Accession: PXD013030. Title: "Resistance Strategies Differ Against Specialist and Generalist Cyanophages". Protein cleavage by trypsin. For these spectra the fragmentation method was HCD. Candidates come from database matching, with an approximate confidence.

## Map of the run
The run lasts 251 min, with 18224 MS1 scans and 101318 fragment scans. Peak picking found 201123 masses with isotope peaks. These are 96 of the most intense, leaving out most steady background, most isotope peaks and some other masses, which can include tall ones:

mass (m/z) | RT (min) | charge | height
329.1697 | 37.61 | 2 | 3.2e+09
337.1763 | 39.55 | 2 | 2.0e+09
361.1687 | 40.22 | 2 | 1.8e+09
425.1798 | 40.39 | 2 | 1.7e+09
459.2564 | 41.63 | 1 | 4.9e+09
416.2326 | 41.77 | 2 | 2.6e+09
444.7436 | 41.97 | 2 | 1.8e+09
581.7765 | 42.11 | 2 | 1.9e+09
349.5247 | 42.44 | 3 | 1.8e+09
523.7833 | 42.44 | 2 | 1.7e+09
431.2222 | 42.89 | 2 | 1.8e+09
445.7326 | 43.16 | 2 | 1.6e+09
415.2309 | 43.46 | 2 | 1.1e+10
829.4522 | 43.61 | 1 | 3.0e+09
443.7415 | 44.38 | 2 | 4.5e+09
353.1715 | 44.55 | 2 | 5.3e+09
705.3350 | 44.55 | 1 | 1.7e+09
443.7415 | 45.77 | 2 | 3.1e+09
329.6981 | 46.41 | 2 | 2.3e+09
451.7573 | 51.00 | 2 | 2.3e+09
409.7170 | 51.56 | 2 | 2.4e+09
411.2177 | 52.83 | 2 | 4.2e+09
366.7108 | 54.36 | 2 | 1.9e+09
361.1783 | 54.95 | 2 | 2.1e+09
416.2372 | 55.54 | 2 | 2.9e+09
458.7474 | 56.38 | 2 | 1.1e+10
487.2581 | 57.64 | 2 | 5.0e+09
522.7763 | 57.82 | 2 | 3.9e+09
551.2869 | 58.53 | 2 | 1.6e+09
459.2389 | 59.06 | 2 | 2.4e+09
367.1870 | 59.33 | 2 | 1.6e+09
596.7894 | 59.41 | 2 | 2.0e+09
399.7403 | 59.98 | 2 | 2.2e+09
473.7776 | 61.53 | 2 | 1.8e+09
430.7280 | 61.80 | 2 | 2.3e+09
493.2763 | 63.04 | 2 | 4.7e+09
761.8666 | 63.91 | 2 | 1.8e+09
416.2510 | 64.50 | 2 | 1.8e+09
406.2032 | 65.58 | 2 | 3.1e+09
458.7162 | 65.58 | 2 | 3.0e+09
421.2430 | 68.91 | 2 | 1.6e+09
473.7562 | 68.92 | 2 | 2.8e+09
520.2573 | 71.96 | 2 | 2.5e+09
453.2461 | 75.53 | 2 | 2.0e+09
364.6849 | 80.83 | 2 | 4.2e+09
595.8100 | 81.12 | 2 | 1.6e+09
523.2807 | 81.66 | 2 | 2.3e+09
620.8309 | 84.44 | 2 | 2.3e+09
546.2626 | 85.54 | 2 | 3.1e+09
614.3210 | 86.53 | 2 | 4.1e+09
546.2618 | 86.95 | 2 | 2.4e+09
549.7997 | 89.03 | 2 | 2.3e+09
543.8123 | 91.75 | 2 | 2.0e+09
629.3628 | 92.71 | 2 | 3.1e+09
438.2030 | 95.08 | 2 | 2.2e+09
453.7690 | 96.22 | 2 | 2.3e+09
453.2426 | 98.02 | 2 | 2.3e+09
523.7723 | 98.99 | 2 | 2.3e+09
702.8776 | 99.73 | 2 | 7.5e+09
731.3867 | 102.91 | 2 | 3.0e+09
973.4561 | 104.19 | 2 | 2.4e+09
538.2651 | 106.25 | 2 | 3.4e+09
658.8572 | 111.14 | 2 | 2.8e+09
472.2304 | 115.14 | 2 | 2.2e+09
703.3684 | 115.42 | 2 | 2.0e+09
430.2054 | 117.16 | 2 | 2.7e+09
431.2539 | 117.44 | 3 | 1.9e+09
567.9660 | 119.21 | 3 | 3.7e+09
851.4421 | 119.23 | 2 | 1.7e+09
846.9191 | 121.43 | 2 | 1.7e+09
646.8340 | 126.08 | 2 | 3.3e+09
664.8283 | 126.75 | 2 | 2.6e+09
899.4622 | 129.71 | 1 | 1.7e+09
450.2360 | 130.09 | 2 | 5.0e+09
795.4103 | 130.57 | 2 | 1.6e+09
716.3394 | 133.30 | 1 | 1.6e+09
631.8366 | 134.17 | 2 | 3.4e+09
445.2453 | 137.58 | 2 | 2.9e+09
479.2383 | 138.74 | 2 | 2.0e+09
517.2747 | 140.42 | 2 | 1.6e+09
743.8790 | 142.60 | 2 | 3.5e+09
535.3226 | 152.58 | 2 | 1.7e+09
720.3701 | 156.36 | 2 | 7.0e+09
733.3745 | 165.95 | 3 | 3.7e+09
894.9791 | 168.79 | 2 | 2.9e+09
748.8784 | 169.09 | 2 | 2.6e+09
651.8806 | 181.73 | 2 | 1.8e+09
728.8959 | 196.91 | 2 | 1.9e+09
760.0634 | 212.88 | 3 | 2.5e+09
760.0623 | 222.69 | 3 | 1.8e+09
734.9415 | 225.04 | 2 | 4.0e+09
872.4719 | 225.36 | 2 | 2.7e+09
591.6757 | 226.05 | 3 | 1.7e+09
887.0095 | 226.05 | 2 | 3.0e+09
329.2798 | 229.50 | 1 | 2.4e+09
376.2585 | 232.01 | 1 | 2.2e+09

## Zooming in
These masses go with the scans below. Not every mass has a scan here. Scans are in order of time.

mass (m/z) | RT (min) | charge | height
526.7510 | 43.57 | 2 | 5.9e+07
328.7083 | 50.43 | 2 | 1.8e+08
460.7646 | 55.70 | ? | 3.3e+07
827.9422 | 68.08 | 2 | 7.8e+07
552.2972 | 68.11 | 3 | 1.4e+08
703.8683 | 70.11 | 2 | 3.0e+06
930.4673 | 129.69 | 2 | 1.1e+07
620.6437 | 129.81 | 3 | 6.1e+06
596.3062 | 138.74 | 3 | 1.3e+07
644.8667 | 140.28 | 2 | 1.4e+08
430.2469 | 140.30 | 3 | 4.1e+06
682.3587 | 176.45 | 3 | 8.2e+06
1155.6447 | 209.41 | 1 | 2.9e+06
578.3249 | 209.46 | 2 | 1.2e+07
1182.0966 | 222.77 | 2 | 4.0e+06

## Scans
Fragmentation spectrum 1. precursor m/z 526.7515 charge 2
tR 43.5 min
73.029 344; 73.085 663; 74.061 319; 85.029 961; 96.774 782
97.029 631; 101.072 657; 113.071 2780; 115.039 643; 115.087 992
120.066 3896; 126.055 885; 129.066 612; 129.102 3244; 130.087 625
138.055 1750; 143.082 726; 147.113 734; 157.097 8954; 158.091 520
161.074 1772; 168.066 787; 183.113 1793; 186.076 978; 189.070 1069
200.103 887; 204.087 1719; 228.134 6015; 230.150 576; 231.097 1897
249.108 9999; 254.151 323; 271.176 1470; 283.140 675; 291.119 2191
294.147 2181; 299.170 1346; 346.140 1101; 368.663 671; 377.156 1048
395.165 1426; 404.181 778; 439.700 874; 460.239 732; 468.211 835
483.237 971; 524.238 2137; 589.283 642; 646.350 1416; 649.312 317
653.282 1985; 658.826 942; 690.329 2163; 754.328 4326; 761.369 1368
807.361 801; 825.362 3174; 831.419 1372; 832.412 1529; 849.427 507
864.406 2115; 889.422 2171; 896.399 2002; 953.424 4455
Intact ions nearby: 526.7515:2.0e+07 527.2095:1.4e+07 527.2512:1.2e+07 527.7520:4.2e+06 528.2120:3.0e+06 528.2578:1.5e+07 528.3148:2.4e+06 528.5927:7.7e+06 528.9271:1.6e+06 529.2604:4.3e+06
Peak annotations: 157.097 b2 | 228.134 b3 | 953.424 y9 | 754.328 y6 | 129.102 a2 | 825.362 y7 | 294.147 y2 | 889.422 y9-CH4SO | 690.329 y6-CH4SO | 524.238 y4 | 896.399 y8 | 653.282 y5 | 231.097 int. TE | 271.176 a4 | 761.369 y7-CH4SO | 299.170 b4 | 115.087 int. AA-CO | 200.103 int. GAA | 439.700 y8-H2O^2 | 468.211 y9-H2O^2 | 807.361 y7-H2O | 404.181 y7-H2O^2 | 147.113 y1 | 460.239 y4-CH4SO | 143.082 int. AA | 368.663 y6-H2O^2 | 101.072 int. GA-CO | 589.283 y5-CH4SO | 130.087 y1-NH3 | 129.066 int. GA | 230.150 y2-CH4SO | 74.061 T immonium
Interpretation: VGAATETEM[+15.9949]K
ID confidence: 99%
Alternatives: nothing close

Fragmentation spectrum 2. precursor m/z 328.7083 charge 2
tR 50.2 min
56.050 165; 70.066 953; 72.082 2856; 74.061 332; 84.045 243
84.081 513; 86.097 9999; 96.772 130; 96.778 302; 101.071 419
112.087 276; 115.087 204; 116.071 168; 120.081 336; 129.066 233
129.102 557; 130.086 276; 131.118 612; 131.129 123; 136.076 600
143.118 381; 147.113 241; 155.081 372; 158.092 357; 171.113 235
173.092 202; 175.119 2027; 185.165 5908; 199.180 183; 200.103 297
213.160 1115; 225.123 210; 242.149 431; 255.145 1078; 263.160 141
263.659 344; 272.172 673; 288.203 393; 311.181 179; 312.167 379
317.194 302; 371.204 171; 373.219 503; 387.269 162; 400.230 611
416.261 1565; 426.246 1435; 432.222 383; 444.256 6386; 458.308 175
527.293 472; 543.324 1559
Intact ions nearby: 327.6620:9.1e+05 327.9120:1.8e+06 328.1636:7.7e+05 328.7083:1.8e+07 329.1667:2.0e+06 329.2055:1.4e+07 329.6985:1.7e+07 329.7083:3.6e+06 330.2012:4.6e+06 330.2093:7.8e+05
Peak annotations: -
Interpretation: unassigned

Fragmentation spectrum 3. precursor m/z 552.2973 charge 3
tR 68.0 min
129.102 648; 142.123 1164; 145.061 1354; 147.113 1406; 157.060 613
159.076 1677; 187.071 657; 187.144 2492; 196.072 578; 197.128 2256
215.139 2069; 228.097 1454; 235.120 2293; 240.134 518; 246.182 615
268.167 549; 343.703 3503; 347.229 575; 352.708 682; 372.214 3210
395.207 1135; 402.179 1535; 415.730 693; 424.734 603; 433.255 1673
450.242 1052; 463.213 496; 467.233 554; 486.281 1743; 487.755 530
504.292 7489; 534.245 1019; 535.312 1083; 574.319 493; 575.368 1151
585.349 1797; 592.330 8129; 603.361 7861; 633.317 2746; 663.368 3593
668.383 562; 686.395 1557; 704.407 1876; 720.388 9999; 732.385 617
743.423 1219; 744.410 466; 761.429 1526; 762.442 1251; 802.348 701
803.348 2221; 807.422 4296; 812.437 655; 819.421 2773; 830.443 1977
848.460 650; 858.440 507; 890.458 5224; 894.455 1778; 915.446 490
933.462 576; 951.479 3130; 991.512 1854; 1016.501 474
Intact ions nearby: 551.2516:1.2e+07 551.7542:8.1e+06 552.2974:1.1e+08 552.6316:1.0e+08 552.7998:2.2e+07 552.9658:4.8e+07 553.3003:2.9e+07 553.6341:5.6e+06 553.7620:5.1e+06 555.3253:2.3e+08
Peak annotations: 720.388 y8 | 592.330 y6 | 603.361 b6 | 504.292 b5 | 807.422 y9 | 663.368 y7 | 343.703 b7-H2O^2 | 372.214 b8-H2O^2 | 951.479 y11 | 235.120 b2 | 197.128 int. PV | 830.443 b9-H2O | 704.407 b7 | 585.349 b6-H2O | 894.455 y10 | 486.281 b5-H2O | 159.076 int. TG | 433.255 b4 | 686.395 b7-H2O | 761.429 b8 | 147.113 y1 | 145.061 int. GS | 743.423 b8-H2O | 575.368 a6 | 395.207 y9-H2O^2 | 535.312 y5 | 415.730 b9-H2O^2 | 352.708 b7^2 | 848.460 b9 | 129.102 y1-H2O | 246.182 y2 | 424.734 b9^2 | 933.462 y11-H2O | 347.229 y3 | 467.233 y11-H2O^2 | 487.755 b11-H2O^2 | 574.319 y6-H2O
Interpretation: HPVVAVTGSSGAGTSTVK
ID confidence: 99%
Alternatives: nothing close

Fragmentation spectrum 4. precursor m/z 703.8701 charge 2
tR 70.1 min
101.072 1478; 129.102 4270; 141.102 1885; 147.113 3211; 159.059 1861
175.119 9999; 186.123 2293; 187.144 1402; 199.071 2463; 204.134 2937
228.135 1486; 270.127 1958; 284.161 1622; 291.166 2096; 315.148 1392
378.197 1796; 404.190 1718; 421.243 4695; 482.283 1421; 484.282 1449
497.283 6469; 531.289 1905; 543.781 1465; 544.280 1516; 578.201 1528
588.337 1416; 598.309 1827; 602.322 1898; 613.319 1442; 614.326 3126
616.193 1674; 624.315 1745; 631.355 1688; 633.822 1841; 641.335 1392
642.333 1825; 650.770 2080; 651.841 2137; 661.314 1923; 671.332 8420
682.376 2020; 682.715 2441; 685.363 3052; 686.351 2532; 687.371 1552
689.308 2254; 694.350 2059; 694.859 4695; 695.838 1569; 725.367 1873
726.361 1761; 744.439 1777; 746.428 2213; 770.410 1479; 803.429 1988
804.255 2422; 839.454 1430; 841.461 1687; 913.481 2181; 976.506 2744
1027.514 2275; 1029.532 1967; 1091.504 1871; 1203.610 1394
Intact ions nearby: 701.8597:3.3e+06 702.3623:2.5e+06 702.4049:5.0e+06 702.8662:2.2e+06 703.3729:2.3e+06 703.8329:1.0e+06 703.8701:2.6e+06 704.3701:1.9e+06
Peak annotations: 694.859 parent-H2O^2 | 129.102 y1-H2O | 147.113 y1 | 204.134 y2 | 186.123 y2-H2O | 746.428 b6 | 291.166 y3 | 803.429 b7 | 1029.532 b9 | 661.314 y7 | 378.197 y4 | 484.282 b4 | 1203.610 b11
Interpretation: RVVEVYGPESSGK
ID confidence: 99%
Alternatives: nothing close

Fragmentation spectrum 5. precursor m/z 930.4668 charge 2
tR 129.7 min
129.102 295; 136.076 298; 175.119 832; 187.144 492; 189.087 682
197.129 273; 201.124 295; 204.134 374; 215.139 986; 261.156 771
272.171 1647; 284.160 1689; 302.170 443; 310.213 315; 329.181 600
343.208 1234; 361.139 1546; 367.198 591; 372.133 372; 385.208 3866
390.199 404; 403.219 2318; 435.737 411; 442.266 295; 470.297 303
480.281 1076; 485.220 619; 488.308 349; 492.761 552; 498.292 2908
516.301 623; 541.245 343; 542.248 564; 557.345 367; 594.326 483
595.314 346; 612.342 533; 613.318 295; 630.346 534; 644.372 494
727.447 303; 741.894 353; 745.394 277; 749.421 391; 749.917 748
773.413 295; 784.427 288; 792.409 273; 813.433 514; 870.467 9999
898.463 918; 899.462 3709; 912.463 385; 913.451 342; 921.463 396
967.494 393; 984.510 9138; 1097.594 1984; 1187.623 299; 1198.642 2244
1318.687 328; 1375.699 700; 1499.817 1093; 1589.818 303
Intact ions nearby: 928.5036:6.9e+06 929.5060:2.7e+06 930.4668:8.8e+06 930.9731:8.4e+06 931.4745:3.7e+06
Peak annotations: 898.463 parent-CH4SO^2 | 1375.699 y14 | 485.220 b4 | 813.433 y16^2 | 594.326 y12^2 | 390.199 y3 | 921.463 parent-H2O^2 | 204.134 y2 | 372.133 b3 | 1187.623 y12 | 129.102 y1-H2O | 745.394 y6
Interpretation: M[+15.9949]SHISTGGGASLELLE[+57.0215]GK
ID confidence: 20%
Alternatives: M[+15.9949]SHISTGGGASLELLEGK[+57.0215] (15%); other (65%)
The fragments leave the site open.

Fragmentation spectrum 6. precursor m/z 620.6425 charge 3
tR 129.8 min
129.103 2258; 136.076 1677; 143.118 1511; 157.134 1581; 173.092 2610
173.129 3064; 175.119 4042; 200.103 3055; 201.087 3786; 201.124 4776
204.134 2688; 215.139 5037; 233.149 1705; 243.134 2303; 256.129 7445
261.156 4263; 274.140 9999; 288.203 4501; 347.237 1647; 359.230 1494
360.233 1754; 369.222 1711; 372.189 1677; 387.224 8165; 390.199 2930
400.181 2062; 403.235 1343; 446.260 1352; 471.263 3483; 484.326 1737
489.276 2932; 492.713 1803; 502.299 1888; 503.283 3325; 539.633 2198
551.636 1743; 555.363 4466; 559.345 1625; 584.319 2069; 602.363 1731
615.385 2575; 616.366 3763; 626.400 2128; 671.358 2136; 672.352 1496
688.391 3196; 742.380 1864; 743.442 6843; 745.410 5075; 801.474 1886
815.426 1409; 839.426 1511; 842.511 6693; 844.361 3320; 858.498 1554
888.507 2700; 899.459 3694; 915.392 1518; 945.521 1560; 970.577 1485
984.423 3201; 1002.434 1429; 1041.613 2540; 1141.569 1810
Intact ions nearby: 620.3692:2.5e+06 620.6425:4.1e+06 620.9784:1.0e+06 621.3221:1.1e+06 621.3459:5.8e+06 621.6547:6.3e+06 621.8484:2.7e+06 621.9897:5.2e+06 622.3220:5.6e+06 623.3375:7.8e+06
Peak annotations: 745.410 y6 | 261.156 y2 | 616.366 y5 | 503.283 y4 | 844.361 b9 | 984.423 b11-H2O | 390.199 y3 | 204.134 y1 | 492.713 b11-H2O^2 | 372.189 y3-H2O | 945.521 y8 | 858.498 y7 | 915.392 b10 | 1002.434 b11
Interpretation: M[+15.9949]SHISTGGGASLELLEGK[+57.0215]
ID confidence: 30%
Alternatives: M[+15.9949]SHISTGGGASLELLE[+57.0215]GK (10%); other (60%)
The fragments leave the site open.

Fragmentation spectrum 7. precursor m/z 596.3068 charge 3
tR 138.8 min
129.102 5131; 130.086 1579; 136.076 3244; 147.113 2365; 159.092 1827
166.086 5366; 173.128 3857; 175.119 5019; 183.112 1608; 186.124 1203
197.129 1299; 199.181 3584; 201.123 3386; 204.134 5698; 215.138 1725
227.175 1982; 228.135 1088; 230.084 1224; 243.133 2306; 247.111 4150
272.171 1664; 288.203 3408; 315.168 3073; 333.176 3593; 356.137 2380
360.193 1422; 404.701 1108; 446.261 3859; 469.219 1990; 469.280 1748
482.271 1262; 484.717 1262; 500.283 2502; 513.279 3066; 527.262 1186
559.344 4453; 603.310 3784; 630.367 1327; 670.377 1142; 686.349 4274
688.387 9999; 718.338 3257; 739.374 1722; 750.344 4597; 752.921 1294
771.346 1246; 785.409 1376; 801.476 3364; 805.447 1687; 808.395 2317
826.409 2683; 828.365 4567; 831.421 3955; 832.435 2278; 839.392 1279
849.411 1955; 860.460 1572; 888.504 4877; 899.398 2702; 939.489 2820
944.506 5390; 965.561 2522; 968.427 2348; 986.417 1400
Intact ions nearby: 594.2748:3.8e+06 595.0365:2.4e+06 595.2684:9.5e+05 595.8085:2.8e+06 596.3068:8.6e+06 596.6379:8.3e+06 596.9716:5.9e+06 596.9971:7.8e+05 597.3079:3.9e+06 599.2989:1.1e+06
Peak annotations: 688.387 y6 | 204.134 y2 | 129.102 y1-H2O | 888.504 y8 | 828.365 b9 | 559.344 y5 | 446.261 y4 | 333.176 y3 | 801.476 y7 | 315.168 y3-H2O | 899.398 b10 | 356.137 b3 | 147.113 y1 | 968.427 b11-H2O | 469.219 b4 | 130.086 y1-NH3 | 484.717 b11-H2O^2 | 771.346 b8 | 186.124 y2-H2O | 670.377 y6-H2O
Interpretation: MSHISTGGGASLELLEGK
ID confidence: 99%
Alternatives: nothing close

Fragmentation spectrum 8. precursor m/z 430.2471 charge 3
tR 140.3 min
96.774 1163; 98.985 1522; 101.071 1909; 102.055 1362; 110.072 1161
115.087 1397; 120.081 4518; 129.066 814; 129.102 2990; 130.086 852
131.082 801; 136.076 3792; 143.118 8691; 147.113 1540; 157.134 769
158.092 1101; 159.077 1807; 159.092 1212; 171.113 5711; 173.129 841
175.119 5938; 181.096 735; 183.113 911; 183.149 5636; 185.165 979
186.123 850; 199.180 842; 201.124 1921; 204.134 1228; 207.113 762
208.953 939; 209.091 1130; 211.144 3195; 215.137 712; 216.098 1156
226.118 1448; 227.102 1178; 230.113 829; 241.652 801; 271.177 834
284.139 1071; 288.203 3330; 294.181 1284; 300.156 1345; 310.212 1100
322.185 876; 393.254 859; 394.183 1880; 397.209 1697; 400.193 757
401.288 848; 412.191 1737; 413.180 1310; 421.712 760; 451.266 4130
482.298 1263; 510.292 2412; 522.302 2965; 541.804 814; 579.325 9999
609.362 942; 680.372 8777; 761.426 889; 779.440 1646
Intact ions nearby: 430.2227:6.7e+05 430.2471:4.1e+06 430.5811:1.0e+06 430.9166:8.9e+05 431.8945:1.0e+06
Peak annotations: 579.325 y5 | 680.372 y6 | 143.118 a2 | 175.119 y1 | 171.113 b2 | 183.149 int. PI-CO | 451.266 y3 | 136.076 Y immonium | 288.203 y2 | 211.144 int. PI | 522.302 y4 | 510.292 b5 | 201.124 int. VT | 101.071 int. GA-CO | 159.077 int. TG | 397.209 b4 | 779.440 y7 | 102.055 E immonium | 300.156 b3 | 482.298 a5 | 227.102 int. EP | 209.091 int. EP-H2O | 158.092 y1-NH3 | 310.212 int. PIV | 609.362 b6 | 183.113 int. VT-H2O | 761.426 y7-H2O | 173.129 int. VT-CO | 271.177 y2-NH3 | 230.113 int. TGA | 129.066 int. GA | 131.082 int. TG-CO
Interpretation: AVEPIVTGAYLR
ID confidence: 99%
Alternatives: nothing close

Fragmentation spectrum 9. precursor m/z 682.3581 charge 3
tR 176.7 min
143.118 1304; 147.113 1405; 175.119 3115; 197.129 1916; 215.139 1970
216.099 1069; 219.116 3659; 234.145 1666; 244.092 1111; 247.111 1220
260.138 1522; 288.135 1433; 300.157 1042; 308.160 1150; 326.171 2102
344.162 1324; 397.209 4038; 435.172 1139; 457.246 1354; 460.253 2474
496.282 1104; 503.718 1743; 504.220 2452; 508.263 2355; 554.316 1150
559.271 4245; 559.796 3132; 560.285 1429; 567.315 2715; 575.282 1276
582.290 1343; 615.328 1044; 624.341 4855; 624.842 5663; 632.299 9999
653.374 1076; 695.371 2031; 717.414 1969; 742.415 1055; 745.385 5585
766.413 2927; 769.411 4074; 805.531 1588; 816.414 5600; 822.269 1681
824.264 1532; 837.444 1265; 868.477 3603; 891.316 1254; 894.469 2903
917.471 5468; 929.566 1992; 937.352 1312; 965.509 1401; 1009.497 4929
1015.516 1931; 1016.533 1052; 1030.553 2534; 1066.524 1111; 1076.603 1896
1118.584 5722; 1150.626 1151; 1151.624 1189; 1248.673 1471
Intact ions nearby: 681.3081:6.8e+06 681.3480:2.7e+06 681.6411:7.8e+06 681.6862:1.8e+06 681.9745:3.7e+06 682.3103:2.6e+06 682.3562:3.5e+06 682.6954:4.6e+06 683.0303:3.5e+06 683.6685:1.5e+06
Peak annotations: 632.299 y6 | 816.414 y8 | 745.385 y7 | 917.471 y9 | 559.271 b5 | 769.411 b7 | 868.477 b8 | 175.119 y1 | 894.469 y17^2 | 1030.553 y10 | 460.253 y4 | 508.263 b9^2 | 695.371 y13^2 | 1015.516 b9 | 457.246 int. PIVM[+15.9949] | 344.162 y3-NH3 | 575.282 y5 | 615.328 b11^2
Interpretation: KESDVPIVM[+15.9949]LTALGDVADR
ID confidence: 99%
Alternatives: nothing close

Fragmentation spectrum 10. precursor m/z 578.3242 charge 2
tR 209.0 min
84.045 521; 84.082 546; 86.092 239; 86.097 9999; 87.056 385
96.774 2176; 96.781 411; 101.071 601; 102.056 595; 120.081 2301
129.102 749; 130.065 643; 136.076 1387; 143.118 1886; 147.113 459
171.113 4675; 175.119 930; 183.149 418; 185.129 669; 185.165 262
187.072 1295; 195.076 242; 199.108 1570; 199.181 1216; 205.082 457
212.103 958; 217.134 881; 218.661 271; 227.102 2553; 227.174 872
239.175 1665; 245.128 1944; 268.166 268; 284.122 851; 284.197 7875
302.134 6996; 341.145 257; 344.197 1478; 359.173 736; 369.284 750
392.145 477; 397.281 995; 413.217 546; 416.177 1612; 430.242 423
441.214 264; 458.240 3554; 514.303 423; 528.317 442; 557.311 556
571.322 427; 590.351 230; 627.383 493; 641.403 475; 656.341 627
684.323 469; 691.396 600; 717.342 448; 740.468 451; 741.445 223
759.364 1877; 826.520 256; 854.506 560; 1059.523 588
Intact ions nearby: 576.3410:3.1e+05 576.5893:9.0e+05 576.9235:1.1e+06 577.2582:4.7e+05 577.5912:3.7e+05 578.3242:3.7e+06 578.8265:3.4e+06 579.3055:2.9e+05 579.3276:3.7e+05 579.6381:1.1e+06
Peak annotations: 86.097 L/I immonium | 284.197 b3 | 302.134 y3 | 171.113 b2 | 458.240 int. PFVN | 227.102 int. PE | 120.081 F immonium | 245.128 int. PF | 143.118 a2 | 759.364 y7 | 416.177 y4 | 199.108 int. PE-CO | 344.197 int. PFV | 187.072 y2-H2O | 199.181 int. LL-CO | 397.281 b4 | 212.103 int. NP | 217.134 int. PF-CO | 227.174 int. LL | 284.122 y3-H2O | 369.284 a4 | 185.129 int. AL | 102.056 E immonium | 854.506 b8 | 84.045 E-H2O immonium | 641.403 b6 | 205.082 y2 | 740.468 b7 | 87.056 N immonium | 341.145 int. NPE | 826.520 a8
Interpretation: VALLPFVNPEG
ID confidence: 99%
Alternatives: nothing close

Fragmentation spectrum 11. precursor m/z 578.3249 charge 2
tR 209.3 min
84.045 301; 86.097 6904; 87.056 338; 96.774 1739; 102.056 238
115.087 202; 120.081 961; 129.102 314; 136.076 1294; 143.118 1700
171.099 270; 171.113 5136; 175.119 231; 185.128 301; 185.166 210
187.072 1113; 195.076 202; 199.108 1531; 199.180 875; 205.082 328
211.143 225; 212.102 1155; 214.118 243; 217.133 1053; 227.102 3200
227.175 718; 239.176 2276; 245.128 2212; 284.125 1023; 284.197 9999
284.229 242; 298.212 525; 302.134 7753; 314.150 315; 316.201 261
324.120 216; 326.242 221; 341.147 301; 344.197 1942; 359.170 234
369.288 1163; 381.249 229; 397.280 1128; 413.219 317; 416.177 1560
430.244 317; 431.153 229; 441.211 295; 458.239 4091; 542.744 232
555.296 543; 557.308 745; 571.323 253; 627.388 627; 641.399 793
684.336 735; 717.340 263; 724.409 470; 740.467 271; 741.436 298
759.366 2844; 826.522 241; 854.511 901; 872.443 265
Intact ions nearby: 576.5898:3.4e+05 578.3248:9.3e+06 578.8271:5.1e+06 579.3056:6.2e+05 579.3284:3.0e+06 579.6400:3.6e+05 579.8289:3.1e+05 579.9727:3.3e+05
Same precursor as scan 10 and at about the same time. The peaks in common include scan 10's b4, b6, b7, b8, y2, y3, y4 and y7.
Peak annotations: 284.197 b3 | 302.134 y3 | 86.097 L/I immonium | 171.113 b2 | 458.239 int. PFVN | 227.102 int. PE | 759.366 y7 | 245.128 int. PF | 344.197 int. PFV | 143.118 a2 | 416.177 y4 | 199.108 int. PE-CO | 369.288 a4 | 212.102 int. NP | 397.280 b4 | 187.072 y2-H2O | 217.133 int. PF-CO | 284.125 y3-H2O | 120.081 F immonium | 854.511 b8 | 199.180 int. LL-CO | 641.399 b6 | 684.336 int. PFVNPE | 227.175 int. LL | 555.296 int. PFVNP | 298.212 int. ALL | 87.056 N immonium | 205.082 y2 | 185.128 int. AL | 341.147 int. NPE | 84.045 E-H2O immonium | 740.467 b7 | 872.443 y8 | 214.118 int. VN | 826.522 a8 | 102.056 E immonium | 211.143 int. LP
Interpretation: VALLPFVNPEG
ID confidence: 99%
Alternatives: nothing close

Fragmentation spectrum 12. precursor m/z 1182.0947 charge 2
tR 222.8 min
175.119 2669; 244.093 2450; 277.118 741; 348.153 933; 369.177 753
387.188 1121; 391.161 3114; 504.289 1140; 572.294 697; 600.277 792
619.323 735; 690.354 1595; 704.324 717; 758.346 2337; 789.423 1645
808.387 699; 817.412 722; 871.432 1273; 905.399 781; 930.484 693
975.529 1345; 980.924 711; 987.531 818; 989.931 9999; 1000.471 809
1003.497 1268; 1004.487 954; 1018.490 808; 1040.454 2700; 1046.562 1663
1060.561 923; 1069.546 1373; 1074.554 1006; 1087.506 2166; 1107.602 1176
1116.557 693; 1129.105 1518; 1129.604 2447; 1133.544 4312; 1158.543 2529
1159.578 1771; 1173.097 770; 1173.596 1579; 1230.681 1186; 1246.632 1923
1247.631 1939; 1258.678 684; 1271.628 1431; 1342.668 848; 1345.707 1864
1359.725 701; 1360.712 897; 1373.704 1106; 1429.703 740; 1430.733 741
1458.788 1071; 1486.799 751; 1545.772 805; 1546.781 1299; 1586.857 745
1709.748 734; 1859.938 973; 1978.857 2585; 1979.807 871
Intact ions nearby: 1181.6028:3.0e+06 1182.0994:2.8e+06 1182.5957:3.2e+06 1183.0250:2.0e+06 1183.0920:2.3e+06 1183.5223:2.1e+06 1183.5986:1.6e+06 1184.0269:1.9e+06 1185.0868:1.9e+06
Peak annotations: 1133.544 y10 | 175.119 y1 | 1247.631 y11+i | 1246.632 y11 | 1069.546 y10-CH4SO | 1546.781 y14+i | 348.153 b3 | 1342.668 y12-NH3 | 1018.490 y9-H2O | 1545.772 y14 | 905.399 y8-H2O | 277.118 b2 | 1430.733 y13 | 817.412 b7 | 704.324 b6 | 1359.725 y12 | 1116.557 b10
Interpretation: FEAIDQIDAILPLC[+57.0215]DGVM[+15.9949]VAR isolated at M+1
ID confidence: 90%
Alternatives: nothing close

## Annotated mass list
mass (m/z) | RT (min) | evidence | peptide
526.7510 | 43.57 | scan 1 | VGAATETEM[+15.9949]K
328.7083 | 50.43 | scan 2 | no label
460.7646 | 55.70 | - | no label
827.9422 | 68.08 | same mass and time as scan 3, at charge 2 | HPVVAVTGSSGAGTSTVK
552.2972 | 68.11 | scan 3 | HPVVAVTGSSGAGTSTVK
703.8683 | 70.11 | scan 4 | RVVEVYGPESSGK
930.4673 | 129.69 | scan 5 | M[+15.9949]SHISTGGGASLELLE[+57.0215]GK (only a guess)
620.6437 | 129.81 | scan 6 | M[+15.9949]SHISTGGGASLELLEGK[+57.0215] (only a guess)
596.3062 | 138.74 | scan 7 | MSHISTGGGASLELLEGK
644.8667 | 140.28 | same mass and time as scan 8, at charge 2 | AVEPIVTGAYLR
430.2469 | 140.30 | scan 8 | AVEPIVTGAYLR
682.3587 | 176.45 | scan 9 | KESDVPIVM[+15.9949]LTALGDVADR
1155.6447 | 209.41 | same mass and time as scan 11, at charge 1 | VALLPFVNPEG
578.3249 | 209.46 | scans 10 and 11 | VALLPFVNPEG
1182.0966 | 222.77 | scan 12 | FEAIDQIDAILPLC[+57.0215]DGVM[+15.9949]VAR isolated at M+1